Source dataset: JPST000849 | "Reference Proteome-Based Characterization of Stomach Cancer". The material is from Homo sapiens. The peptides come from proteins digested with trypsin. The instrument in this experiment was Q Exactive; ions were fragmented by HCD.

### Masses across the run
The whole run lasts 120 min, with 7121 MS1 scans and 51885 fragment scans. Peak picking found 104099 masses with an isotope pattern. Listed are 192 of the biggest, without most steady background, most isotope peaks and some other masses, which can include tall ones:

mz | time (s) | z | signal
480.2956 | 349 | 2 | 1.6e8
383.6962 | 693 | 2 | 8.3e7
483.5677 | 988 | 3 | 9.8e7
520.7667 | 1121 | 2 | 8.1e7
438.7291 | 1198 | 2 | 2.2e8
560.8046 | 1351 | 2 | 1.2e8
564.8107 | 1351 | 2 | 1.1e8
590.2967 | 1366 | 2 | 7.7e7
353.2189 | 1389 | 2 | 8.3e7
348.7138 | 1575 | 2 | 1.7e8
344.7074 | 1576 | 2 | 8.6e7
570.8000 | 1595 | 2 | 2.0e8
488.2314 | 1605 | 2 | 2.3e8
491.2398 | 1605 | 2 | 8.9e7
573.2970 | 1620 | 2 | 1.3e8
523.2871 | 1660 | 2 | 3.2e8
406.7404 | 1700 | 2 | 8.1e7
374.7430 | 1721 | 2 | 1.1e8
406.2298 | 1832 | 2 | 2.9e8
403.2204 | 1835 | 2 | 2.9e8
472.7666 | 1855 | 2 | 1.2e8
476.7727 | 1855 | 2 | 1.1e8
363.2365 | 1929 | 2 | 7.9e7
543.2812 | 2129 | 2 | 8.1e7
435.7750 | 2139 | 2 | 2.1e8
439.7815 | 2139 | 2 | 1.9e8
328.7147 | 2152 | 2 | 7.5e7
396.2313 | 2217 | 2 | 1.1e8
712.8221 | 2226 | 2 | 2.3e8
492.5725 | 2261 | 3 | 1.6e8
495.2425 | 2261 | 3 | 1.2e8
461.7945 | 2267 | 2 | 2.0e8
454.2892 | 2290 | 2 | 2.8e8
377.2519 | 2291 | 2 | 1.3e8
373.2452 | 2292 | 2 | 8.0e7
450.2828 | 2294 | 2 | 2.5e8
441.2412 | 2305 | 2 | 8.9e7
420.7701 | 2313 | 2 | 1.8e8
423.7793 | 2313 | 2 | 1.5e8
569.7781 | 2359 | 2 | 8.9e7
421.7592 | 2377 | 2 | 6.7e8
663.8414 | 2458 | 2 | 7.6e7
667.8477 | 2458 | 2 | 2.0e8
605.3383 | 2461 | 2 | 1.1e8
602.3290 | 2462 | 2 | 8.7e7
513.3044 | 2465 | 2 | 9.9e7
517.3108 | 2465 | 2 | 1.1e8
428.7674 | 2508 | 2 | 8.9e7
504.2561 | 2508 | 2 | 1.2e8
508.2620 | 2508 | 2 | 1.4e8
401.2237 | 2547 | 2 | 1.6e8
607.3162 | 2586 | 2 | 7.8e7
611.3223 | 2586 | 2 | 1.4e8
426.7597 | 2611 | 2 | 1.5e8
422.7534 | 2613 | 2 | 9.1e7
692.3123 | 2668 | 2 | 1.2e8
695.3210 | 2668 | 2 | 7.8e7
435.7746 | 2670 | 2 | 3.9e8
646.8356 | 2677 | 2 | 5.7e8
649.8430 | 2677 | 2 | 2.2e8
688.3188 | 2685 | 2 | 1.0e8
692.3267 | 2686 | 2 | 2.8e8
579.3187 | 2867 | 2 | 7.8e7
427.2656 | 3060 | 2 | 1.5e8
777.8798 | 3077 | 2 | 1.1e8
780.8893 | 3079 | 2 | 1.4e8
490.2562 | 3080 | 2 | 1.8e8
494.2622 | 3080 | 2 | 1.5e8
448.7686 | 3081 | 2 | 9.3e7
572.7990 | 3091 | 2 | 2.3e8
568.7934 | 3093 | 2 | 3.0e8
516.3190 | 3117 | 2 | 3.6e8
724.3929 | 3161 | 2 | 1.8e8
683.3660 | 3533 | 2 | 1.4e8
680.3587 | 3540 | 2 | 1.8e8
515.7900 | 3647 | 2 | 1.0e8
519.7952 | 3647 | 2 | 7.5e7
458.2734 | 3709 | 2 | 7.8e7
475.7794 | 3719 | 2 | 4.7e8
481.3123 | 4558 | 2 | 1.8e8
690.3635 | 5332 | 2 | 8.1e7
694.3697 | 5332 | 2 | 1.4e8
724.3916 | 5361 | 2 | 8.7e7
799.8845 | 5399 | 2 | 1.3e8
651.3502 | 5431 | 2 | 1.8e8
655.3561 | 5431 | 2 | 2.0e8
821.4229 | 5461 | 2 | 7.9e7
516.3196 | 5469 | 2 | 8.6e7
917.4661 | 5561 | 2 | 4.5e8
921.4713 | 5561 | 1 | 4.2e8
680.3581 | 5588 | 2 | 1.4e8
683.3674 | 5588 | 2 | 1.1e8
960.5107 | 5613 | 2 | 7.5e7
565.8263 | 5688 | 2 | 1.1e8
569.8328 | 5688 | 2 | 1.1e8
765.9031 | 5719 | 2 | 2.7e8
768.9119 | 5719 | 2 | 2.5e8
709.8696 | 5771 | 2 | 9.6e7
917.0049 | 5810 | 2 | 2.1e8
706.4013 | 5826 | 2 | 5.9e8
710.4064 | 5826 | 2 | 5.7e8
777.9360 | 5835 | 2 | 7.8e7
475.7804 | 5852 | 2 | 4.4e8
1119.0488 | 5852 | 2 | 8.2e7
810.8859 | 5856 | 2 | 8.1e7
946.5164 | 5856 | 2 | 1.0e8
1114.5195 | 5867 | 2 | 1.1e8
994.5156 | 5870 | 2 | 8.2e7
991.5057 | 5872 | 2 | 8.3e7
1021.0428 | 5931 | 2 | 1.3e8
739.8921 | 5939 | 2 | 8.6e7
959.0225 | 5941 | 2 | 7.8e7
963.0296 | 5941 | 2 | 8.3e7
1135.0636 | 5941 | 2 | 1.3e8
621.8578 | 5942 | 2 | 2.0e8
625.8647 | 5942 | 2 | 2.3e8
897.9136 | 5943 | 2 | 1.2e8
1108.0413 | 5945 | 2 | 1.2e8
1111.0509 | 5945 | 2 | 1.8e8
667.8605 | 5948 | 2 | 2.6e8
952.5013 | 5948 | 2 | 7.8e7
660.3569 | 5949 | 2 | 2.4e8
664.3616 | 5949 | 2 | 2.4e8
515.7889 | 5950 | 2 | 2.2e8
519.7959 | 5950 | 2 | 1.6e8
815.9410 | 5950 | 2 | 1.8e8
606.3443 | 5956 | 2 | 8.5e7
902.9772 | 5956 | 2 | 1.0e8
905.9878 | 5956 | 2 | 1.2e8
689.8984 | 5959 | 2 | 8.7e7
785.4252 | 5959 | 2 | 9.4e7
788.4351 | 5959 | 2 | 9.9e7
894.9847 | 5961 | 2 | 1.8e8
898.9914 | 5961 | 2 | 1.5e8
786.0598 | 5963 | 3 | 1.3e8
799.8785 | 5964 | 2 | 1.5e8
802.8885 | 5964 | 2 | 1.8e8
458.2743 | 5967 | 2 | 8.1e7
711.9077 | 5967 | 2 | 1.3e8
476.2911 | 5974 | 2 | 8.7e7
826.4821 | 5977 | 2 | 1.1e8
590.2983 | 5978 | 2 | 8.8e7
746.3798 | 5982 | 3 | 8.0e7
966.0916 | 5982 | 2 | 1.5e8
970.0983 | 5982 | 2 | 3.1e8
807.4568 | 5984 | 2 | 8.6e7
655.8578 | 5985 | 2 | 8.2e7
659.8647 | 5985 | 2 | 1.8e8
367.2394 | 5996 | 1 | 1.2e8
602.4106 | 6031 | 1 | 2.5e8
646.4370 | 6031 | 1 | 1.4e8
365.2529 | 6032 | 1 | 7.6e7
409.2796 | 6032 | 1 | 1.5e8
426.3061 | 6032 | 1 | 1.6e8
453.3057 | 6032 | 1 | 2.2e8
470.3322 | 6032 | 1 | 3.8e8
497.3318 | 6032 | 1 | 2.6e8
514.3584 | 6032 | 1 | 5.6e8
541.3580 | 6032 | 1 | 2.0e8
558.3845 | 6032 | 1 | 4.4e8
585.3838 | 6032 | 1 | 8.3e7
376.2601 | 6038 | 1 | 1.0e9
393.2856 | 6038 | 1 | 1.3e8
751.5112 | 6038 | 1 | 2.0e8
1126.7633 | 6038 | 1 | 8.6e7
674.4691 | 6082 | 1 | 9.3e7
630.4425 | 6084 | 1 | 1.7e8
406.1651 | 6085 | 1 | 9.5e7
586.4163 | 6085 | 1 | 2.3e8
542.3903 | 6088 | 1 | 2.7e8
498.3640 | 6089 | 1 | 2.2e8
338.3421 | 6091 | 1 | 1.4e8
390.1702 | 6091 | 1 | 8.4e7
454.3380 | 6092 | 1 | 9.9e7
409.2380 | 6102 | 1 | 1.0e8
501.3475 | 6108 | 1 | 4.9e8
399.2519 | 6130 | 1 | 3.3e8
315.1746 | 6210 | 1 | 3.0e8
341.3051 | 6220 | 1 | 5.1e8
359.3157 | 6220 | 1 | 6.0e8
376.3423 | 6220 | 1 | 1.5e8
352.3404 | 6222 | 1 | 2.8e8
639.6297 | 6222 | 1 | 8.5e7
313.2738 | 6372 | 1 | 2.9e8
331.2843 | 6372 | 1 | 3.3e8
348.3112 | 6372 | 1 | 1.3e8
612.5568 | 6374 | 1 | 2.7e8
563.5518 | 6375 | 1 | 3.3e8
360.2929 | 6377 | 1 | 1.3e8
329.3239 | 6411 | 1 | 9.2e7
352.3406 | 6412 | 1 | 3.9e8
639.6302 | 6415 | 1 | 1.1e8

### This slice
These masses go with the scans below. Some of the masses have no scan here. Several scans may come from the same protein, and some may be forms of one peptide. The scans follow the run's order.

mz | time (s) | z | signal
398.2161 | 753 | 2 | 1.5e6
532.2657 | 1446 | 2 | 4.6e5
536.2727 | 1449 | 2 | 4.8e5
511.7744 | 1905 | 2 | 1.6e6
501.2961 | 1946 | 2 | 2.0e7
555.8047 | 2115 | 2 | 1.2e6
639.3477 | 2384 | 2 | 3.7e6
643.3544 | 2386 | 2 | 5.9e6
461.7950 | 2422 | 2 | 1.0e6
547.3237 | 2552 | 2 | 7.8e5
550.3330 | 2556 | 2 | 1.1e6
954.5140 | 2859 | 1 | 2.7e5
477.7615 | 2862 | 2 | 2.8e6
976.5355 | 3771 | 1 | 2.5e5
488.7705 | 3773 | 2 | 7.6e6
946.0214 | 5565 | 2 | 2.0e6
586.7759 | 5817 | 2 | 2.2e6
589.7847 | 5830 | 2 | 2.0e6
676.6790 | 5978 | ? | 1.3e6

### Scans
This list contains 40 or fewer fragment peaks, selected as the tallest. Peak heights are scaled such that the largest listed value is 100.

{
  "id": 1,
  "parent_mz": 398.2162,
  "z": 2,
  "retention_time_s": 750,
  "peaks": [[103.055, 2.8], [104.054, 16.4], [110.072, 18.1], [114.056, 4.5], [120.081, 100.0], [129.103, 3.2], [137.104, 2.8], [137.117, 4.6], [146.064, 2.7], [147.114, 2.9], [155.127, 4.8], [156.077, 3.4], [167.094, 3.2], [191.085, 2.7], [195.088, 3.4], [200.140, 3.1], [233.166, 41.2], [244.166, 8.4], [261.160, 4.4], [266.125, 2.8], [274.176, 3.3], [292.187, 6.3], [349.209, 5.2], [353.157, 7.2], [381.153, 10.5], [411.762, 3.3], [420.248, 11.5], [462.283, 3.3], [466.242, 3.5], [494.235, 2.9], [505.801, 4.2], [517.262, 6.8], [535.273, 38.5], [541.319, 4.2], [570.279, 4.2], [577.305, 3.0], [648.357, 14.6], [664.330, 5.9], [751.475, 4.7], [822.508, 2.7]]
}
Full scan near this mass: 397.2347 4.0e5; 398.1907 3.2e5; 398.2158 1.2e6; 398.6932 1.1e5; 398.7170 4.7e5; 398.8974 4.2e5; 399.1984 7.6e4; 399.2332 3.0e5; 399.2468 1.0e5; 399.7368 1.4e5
First choice: FLDAGHK(+8.01) [99%]
Explained peaks:
- y1, 155.127
- y2, 292.187
- y3, 349.209
- y4, 420.248
- y5, 535.273
- y6, 648.357
- b2, 261.160
- y1-H2O, 137.117
- y2-H2O, 274.176
- y5-H2O, 517.262
- a2, 233.166
- int GH-CO, 167.094
- int GH, 195.088
- int AGH, 266.125
- int DAGH, 381.153
- immonium H, 110.072
- immonium F, 120.081

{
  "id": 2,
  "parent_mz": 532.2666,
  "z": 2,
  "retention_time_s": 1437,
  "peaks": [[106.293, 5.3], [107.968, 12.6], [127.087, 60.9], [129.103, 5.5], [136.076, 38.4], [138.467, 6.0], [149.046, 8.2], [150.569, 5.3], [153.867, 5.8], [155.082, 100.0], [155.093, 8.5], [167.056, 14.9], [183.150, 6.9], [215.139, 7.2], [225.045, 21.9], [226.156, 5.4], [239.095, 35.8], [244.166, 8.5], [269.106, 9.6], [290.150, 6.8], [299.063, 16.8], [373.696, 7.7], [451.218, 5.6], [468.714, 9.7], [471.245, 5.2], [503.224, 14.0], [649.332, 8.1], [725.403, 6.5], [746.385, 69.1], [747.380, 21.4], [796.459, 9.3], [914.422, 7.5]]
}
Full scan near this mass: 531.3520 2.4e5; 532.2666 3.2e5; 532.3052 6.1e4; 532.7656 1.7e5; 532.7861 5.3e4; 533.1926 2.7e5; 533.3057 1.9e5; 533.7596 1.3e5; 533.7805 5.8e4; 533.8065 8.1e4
First choice: GPYPYNQPK [95%]
Explained peaks:
- y2, 244.166
- y5, 649.332
- y6, 746.385
- y6^2, 373.696
- b2, 155.082
- y1-H2O, 129.103
- y2-H2O, 226.156
- a2, 127.087
- a3, 290.150
- int PYNQ, 503.224
- immonium Y, 136.076

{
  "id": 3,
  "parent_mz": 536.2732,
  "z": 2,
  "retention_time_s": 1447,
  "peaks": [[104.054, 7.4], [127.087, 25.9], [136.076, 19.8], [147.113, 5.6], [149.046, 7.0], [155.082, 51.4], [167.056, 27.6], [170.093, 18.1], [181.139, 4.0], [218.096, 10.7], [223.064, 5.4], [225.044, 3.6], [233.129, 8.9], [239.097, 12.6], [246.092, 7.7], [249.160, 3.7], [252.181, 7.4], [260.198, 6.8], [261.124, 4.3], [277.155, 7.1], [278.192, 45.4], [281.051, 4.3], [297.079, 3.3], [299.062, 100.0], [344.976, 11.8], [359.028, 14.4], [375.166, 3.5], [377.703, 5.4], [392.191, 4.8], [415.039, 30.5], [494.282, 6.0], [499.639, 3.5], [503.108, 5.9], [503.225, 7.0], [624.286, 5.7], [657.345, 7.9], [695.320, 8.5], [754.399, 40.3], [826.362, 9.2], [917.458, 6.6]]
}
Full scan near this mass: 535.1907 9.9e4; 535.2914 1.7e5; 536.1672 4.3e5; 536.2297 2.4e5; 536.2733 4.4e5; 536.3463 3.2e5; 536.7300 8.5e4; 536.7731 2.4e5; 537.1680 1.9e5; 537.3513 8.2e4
Relative to scan 2, this peptide measures about 8.01 Da heavier. Recurring here: that scan's b2. Shifted by that mass, divided by the ion's charge: that scan's y2 to 252.181, y5 to 657.345, y6 to 754.399, y6^2 to 377.703.
First choice: GPYPYNQPK(+8.01) [99%]
Explained peaks:
- y2, 252.181
- y4, 494.282
- y5, 657.345
- y6, 754.399
- y6^2, 377.703
- y7, 917.458
- b2, 155.082
- a2, 127.087
- int PYN, 375.166
- int PYNQ, 503.225
- immonium Y, 136.076

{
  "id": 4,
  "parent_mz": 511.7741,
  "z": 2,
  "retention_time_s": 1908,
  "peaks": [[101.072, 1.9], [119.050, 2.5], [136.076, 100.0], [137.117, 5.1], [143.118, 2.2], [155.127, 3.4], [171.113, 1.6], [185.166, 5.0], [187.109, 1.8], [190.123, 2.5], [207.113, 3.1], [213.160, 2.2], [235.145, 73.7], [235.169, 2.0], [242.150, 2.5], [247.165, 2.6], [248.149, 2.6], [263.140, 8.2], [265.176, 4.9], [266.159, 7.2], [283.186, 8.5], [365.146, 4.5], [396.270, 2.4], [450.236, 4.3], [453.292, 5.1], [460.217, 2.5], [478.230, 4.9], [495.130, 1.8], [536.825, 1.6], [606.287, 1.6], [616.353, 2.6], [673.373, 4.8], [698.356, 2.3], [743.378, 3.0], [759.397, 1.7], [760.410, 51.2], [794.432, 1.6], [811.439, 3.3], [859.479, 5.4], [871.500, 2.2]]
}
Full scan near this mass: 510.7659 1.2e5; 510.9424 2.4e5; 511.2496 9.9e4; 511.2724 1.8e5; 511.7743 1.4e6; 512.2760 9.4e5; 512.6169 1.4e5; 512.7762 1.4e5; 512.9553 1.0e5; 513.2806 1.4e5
First choice: YVSGYGLQK(+8.01) [99%]
Explained peaks:
- y1, 155.127
- y2, 283.186
- y3, 396.270
- y4, 453.292
- y5, 616.353
- y6, 673.373
- y7, 760.410
- y8, 859.479
- b2, 263.140
- y1-H2O, 137.117
- y2-H2O, 265.176
- y2-NH3, 266.159
- y7-NH3, 743.378
- a2, 235.145
- int GL-CO, 143.118
- int GL, 171.113
- int VS, 187.109
- int LQ, 242.150
- int SGYG, 365.146
- immonium Q, 101.072
- immonium Y, 136.076

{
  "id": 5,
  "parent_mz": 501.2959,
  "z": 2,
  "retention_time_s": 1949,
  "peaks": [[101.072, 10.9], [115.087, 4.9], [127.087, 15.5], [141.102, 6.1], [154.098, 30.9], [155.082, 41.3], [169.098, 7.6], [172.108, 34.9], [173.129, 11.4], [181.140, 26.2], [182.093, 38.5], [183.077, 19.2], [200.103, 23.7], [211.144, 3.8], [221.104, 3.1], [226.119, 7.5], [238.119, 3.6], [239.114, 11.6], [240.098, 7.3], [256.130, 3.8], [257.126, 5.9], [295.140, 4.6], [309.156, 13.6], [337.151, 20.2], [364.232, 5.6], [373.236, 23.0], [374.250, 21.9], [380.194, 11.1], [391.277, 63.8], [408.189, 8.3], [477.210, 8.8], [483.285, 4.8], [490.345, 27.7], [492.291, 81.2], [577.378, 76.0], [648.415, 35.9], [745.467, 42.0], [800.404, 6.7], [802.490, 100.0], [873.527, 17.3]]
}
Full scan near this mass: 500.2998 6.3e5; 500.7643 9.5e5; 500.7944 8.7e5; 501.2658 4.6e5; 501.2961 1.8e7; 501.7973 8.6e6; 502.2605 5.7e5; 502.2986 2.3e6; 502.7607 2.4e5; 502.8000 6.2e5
First choice: QAGPASVPLR(+6.02) [99%]
Explained peaks:
- y1, 181.140
- y3, 391.277
- y4, 490.345
- y5, 577.378
- y6, 648.415
- y7, 745.467
- y7^2, 373.236
- y8, 802.490
- y9, 873.527
- b2, 200.103
- b3, 257.126
- y3-NH3, 374.250
- y7-H2O^2, 364.232
- b2-H2O, 182.093
- b2-NH3, 183.077
- b3-H2O, 239.114
- b3-NH3, 240.098
- b4-NH3, 337.151
- b5-NH3, 408.189
- a1, 101.072
- a2, 172.108
- precursor-H2O^2, 492.291
- int GP-CO, 127.087
- int PA-CO, 141.102
- int GP, 155.082
- int PA, 169.098
- int PL, 211.144
- int AGP, 226.119
- int PAS-H2O, 238.119
- int PAS, 256.130

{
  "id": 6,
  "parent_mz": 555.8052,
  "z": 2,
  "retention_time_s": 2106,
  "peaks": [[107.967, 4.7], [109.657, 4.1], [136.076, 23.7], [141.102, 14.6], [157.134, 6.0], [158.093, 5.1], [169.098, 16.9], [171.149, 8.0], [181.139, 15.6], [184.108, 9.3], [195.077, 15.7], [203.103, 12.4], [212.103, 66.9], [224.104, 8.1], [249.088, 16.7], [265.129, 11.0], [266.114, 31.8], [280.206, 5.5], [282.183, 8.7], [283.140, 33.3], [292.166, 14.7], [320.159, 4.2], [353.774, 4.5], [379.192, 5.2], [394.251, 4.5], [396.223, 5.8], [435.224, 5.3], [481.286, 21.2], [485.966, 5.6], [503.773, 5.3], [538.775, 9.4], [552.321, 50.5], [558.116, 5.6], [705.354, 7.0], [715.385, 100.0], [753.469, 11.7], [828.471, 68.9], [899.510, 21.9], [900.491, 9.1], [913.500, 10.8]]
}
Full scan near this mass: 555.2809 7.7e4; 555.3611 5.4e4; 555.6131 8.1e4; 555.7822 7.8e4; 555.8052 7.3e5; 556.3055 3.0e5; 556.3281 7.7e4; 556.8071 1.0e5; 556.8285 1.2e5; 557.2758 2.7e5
First choice: NPALYASNVR(+6.02) [99%]
Explained peaks:
- y1, 181.139
- y2, 280.206
- y3, 394.251
- y4, 481.286
- y5, 552.321
- y6, 715.385
- y7, 828.471
- y8, 899.510
- b2, 212.103
- b3, 283.140
- b4, 396.223
- b2-NH3, 195.077
- b3-H2O, 265.129
- b3-NH3, 266.114
- b4-NH3, 379.192
- a2, 184.108
- int PA-CO, 141.102
- int PA, 169.098
- int PAL, 282.183
- int LYAS, 435.224
- immonium Y, 136.076

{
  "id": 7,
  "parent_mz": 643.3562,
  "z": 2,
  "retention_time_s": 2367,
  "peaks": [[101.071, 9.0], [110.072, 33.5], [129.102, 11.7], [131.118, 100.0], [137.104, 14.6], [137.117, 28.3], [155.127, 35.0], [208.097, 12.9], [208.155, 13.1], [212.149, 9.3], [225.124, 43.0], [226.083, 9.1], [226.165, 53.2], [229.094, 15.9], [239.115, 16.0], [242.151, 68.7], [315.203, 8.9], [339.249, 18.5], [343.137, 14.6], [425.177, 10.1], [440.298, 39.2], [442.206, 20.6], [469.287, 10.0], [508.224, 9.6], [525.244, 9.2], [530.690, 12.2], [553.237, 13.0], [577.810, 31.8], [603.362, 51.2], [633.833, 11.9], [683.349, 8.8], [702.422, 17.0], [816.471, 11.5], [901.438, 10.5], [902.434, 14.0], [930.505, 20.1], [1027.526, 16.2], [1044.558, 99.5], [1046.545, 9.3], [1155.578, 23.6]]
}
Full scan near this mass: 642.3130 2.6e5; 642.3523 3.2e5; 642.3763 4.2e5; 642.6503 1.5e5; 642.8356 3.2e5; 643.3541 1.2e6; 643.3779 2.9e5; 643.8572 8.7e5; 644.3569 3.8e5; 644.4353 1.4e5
First choice: LQNNNVYTIAK(+8.01) [99%]
Explained peaks:
- y1, 155.127
- y2, 226.165
- y3, 339.249
- y4, 440.298
- y5, 603.362
- y6, 702.422
- y7, 816.471
- y9, 1044.558
- b2, 242.151
- b6, 683.349
- y1-H2O, 137.117
- y2-H2O, 208.155
- y9-NH3, 1027.526
- y10-H2O^2, 577.810
- b2-NH3, 225.124
- int NN, 229.094
- int NNN, 343.137
- int NNNV, 442.206
- immonium Q, 101.071

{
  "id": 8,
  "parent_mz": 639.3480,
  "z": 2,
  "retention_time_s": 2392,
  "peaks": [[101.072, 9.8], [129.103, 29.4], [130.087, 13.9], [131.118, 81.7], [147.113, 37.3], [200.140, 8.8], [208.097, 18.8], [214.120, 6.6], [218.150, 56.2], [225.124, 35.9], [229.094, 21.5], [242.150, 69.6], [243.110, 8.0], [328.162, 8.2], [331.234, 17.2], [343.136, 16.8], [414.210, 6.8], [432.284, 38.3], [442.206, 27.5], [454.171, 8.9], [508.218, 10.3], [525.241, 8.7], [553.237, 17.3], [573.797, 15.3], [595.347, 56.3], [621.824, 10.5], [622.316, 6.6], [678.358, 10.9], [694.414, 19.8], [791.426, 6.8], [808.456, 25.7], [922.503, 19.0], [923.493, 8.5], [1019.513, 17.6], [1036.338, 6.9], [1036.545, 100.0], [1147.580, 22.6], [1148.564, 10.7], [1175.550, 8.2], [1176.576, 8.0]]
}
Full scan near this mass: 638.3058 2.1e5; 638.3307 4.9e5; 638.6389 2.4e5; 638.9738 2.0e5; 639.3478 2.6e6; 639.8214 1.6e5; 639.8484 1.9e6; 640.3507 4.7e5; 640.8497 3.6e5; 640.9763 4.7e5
Relative to scan 7, this peptide measures about 8.02 Da lighter. The peaks in common include scan 7's b2. Shifted by that mass: scan 7's y1 to 147.113, y2 to 218.150, y3 to 331.234, y4 to 432.284, y5 to 595.347.
First choice: LQNNNVYTIAK [99%]
Explained peaks:
- y1, 147.113
- y2, 218.150
- y3, 331.234
- y4, 432.284
- y5, 595.347
- y6, 694.414
- y7, 808.456
- y8, 922.503
- y9, 1036.545
- b2, 242.150
- y1-H2O, 129.103
- y1-NH3, 130.087
- y2-H2O, 200.140
- y7-NH3, 791.426
- y9-NH3, 1019.513
- y10-NH3, 1147.580
- y10-H2O^2, 573.797
- b2-NH3, 225.124
- int NV, 214.120
- int NN, 229.094
- int QN, 243.110
- int NNV, 328.162
- int NNN, 343.136
- int NNNV, 442.206
- immonium Q, 101.072

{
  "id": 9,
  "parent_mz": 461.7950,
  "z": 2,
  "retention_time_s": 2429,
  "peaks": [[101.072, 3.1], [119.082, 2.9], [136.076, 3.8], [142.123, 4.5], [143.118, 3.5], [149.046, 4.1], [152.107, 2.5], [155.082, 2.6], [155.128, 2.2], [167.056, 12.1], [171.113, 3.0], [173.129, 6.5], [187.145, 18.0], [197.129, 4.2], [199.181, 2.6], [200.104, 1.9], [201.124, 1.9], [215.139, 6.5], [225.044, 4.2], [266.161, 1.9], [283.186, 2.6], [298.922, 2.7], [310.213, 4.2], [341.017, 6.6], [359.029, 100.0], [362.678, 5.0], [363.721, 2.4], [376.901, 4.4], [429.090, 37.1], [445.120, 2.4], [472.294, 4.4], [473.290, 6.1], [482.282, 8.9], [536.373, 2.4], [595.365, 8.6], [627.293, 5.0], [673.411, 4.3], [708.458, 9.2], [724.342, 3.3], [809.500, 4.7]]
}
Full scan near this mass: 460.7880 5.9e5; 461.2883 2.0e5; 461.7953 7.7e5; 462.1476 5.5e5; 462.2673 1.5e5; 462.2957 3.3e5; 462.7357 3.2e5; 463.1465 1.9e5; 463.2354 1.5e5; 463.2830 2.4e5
First choice: LTLLAQQK(+8.01) [99%]
Explained peaks:
- y1, 155.128
- y2, 283.186
- y4, 482.282
- y5, 595.365
- y6, 708.458
- y7, 809.500
- b2, 215.139
- y2-NH3, 266.161
- b2-H2O, 197.129
- b3-H2O, 310.213
- a2, 187.145
- immonium Q, 101.072

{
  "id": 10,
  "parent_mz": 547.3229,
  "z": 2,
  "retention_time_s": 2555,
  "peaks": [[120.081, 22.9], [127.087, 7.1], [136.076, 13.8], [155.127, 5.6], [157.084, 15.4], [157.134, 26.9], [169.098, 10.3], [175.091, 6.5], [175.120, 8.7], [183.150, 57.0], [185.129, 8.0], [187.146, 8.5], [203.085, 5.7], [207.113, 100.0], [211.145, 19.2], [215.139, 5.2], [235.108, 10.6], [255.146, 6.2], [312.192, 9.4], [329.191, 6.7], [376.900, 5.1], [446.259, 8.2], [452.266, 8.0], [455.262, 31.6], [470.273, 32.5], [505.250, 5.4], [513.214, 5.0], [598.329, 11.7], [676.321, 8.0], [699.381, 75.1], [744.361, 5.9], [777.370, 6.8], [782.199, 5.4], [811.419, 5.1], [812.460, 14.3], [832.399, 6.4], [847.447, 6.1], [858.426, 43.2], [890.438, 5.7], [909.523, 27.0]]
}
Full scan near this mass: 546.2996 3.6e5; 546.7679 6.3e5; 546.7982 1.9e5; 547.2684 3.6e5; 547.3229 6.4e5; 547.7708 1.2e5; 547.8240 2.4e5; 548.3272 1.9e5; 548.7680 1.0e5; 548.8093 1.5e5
First choice: ALPITQPTPR [99%]
Explained peaks:
- y1, 175.120
- y4, 470.273
- y5, 598.329
- y6, 699.381
- y7, 812.460
- y8, 909.523
- y8^2, 455.262
- b2, 185.129
- y2-NH3, 255.146
- y4-H2O, 452.266
- y8-H2O^2, 446.259
- a2, 157.134
- int PIT, 312.192

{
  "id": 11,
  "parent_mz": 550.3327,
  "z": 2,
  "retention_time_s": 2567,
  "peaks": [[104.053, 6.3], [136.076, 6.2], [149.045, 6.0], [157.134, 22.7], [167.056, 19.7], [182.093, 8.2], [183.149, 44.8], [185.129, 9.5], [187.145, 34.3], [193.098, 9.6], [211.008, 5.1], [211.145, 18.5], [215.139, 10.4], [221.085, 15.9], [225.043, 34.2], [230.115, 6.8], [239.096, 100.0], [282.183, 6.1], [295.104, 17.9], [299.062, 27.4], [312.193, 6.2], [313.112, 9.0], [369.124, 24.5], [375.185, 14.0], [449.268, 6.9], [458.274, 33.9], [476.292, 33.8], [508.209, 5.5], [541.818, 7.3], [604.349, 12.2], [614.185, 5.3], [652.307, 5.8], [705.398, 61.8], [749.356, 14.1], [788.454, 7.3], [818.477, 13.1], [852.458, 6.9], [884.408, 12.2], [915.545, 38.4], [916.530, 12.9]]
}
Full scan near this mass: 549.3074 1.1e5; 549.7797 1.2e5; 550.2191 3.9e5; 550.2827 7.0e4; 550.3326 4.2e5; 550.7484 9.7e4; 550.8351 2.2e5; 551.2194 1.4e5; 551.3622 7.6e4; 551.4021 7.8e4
Against scan 10, the neutral mass is about 6.02 Da heavier. The peaks in common include that scan's b2. Moved by the same mass: that scan's y4 to 476.292, y5 to 604.349, y6 to 705.398, y7 to 818.477, y8 to 915.545.
First choice: ALPITQPTPR(+6.02) [99%]
Explained peaks:
- y4, 476.292
- y5, 604.349
- y6, 705.398
- y7, 818.477
- y8, 915.545
- y8^2, 458.274
- b2, 185.129
- b3, 282.183
- y8-H2O^2, 449.268
- a2, 157.134
- precursor-NH3^2, 541.818
- int PIT, 312.193

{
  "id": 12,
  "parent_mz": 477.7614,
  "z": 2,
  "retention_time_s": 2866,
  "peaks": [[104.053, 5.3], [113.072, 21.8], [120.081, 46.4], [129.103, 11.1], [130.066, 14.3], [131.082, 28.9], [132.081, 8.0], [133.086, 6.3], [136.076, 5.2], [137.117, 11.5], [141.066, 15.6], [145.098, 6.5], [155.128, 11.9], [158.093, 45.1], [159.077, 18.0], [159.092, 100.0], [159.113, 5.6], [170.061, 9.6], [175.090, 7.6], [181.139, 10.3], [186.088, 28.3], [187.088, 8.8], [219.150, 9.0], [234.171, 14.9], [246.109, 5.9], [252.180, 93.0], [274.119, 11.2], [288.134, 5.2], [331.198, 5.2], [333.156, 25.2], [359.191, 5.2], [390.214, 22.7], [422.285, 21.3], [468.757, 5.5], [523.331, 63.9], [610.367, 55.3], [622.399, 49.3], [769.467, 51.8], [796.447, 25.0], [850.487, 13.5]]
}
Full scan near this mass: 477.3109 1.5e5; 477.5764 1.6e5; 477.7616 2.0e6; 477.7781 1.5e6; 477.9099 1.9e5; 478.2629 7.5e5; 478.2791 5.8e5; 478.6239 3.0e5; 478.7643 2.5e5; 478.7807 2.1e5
First choice: GTWSTGLPK(+8.01) [99%]
Explained peaks:
- y1, 155.128
- y2, 252.180
- y4, 422.285
- y5, 523.331
- y6, 610.367
- y7, 796.447
- b2, 159.077
- y1-H2O, 137.117
- y2-H2O, 234.171
- y7-NH3^2, 390.214
- b2-H2O, 141.066
- a2, 131.082
- precursor-H2O^2, 468.757
- int STG, 246.109
- int WS, 274.119
- int TW, 288.134
- int STGL, 359.191
- immonium W, 159.092

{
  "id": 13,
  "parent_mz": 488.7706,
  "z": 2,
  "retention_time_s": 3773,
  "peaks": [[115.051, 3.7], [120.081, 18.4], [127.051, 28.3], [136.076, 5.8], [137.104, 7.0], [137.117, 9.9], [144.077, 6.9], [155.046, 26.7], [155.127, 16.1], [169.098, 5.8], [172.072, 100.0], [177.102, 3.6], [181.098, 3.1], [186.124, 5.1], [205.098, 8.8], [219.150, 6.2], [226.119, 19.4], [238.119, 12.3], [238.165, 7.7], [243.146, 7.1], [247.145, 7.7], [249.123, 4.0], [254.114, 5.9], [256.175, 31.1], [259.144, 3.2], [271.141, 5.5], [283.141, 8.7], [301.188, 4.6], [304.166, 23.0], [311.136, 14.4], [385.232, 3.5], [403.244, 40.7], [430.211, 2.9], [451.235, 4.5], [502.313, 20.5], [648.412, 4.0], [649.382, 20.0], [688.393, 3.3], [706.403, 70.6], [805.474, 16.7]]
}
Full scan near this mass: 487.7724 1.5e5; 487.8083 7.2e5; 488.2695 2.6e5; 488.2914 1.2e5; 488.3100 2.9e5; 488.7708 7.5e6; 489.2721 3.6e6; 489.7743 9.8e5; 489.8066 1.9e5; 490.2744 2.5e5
First choice: GNVGFVFTK(+8.01) [99%]
Explained peaks:
- y1, 155.127
- y2, 256.175
- y3, 403.244
- y4, 502.313
- y5, 649.382
- y6, 706.403
- y7, 805.474
- b2, 172.072
- b3, 271.141
- y1-H2O, 137.117
- y2-H2O, 238.165
- y3-H2O, 385.232
- y6-H2O, 688.393
- b2-NH3, 155.046
- b3-NH3, 254.114
- b4-NH3, 311.136
- a2, 144.077
- a3, 243.146
- int GF-CO, 177.102
- int GF, 205.098
- int FV-CO, 219.150
- int FV, 247.145
- int FT, 249.123
- int VGF, 304.166
- int GFVF, 451.235
- immonium F, 120.081

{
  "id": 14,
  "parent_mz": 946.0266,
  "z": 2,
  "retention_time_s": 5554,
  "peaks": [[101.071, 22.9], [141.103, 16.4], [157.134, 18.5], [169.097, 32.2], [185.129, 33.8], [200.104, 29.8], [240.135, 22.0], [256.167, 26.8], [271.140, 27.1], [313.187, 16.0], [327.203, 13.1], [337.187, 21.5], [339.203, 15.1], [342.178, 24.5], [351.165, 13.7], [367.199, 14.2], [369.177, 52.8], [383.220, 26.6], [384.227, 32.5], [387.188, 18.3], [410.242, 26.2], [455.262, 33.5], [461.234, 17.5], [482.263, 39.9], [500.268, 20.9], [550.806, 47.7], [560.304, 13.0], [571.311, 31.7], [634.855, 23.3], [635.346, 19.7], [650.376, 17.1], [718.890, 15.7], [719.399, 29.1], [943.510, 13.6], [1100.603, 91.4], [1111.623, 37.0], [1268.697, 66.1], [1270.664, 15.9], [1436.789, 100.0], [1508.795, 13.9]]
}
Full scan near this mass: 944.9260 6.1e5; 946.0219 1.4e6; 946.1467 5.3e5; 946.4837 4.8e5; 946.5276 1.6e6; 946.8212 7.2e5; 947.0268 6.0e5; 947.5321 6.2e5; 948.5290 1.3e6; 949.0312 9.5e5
First choice: ALAQAPAPAPGPAQGPLPMK(+8.01) [90%]
Explained peaks:
- y3, 383.220
- y6, 650.376
- y11, 1100.603
- y11^2, 550.806
- y13, 1268.697
- y13^2, 634.855
- y15, 1436.789
- y15^2, 718.890
- b2, 185.129
- b3, 256.167
- b4, 384.227
- b5, 455.262
- b4-NH3, 367.199
- a2, 157.134
- int AP-CO, 141.103
- int AP, 169.097
- int AQ, 200.104
- int APA, 240.135
- int AQA, 271.140
- int LAQ, 313.187
- int APAP, 337.187
- immonium Q, 101.071

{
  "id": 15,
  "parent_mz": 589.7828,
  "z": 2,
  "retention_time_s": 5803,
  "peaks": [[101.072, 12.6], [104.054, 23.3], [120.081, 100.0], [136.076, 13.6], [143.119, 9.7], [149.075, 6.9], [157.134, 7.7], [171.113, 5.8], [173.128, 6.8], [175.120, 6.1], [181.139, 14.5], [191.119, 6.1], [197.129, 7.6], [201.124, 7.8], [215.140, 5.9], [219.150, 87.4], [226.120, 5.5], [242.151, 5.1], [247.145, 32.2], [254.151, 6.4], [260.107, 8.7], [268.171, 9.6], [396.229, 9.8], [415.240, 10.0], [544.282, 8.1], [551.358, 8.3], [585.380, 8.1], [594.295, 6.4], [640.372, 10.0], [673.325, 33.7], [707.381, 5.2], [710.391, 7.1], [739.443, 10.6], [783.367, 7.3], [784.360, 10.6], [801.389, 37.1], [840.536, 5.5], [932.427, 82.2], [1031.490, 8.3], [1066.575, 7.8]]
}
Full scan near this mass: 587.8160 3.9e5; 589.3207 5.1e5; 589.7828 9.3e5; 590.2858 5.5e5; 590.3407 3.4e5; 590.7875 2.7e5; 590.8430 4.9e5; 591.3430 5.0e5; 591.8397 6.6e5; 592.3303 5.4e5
First choice: FVMQEEFSR(+6.02) [99%]
Explained peaks:
- y1, 181.139
- y2, 268.171
- y3, 415.240
- y4, 544.282
- y5, 673.325
- y6, 801.389
- y7, 932.427
- y8, 1031.490
- b2, 247.145
- y6-H2O, 783.367
- y6-NH3, 784.360
- a2, 219.150
- int MQ, 260.107
- immonium Q, 101.072
- immonium M, 104.054
- immonium F, 120.081

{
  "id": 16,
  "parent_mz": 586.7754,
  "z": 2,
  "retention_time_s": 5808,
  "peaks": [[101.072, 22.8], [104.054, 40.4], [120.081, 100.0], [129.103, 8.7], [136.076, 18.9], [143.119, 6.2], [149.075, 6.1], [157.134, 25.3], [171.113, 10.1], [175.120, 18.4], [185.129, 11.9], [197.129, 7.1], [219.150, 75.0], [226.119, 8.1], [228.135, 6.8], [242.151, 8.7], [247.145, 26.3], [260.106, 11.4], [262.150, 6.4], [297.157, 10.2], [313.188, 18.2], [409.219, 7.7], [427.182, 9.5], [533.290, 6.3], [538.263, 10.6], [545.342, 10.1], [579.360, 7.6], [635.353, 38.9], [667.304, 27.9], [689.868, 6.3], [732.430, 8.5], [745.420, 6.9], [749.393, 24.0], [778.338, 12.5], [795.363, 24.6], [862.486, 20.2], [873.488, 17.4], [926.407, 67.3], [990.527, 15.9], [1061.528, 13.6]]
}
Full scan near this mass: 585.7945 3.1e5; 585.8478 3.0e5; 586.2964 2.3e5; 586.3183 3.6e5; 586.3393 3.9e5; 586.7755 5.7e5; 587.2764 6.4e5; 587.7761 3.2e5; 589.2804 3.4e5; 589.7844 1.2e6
Compared with scan 15, this peptide measures about 6.01 Da lighter. Recurring here: scan 15's b2. Shifted by that mass: scan 15's y1 to 175.120, y2 to 262.150, y3 to 409.219, y4 to 538.263, y5 to 667.304.
First choice: FVMQEEFSR [99%]
Explained peaks:
- y1, 175.120
- y2, 262.150
- y3, 409.219
- y4, 538.263
- y5, 667.304
- y6, 795.363
- y7, 926.407
- b2, 247.145
- y6-NH3, 778.338
- a2, 219.150
- int MQ, 260.106
- immonium Q, 101.072
- immonium M, 104.054
- immonium F, 120.081

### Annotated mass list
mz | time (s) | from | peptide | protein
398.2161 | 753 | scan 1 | FLDAGHK(+8.01) | PDIA3
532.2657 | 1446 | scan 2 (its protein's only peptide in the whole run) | GPYPYNQPK | AQR (rests on one peptide)
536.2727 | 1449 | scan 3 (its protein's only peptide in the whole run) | GPYPYNQPK(+8.01) | AQR (rests on one peptide)
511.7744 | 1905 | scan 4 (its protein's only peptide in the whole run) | YVSGYGLQK(+8.01) | PIGT (rests on one peptide)
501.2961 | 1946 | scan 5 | QAGPASVPLR(+6.02) | PDIA3
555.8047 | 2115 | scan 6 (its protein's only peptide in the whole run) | NPALYASNVR(+6.02) | LPCAT1 (rests on one peptide)
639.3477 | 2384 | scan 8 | LQNNNVYTIAK | AP2B1
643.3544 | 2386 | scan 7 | LQNNNVYTIAK(+8.01) | AP2B1
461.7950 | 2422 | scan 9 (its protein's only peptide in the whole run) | LTLLAQQK(+8.01) | ACSL4 (rests on one peptide)
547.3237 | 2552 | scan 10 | ALPITQPTPR | SARG
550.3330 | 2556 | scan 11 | ALPITQPTPR(+6.02) | SARG
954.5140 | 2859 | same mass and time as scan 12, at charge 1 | GTWSTGLPK(+8.01) | PQBP1
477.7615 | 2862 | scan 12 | GTWSTGLPK(+8.01) | PQBP1
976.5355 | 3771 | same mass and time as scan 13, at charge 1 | GNVGFVFTK(+8.01) | RPLP0 (or a close relative)
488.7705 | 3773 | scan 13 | GNVGFVFTK(+8.01) | RPLP0 (or a close relative)
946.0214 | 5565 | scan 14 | ALAQAPAPAPGPAQGPLPMK(+8.01) | SARG
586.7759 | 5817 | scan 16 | FVMQEEFSR | PDIA3
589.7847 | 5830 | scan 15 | FVMQEEFSR(+6.02) | PDIA3
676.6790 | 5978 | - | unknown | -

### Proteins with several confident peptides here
- Scans 1, 5, 15 and 16: 3 peptides of Protein disulfide-isomerase A3 (PDIA3, P30101). These scans cover residues 131-140, 290-296 and 336-344 of its 505 residues.
- Scans 10, 11 and 14: 2 peptides of Specifically androgen-regulated gene protein (SARG, Q9BW04). These scans cover residues 85-94 and 409-428 of its 601 residues.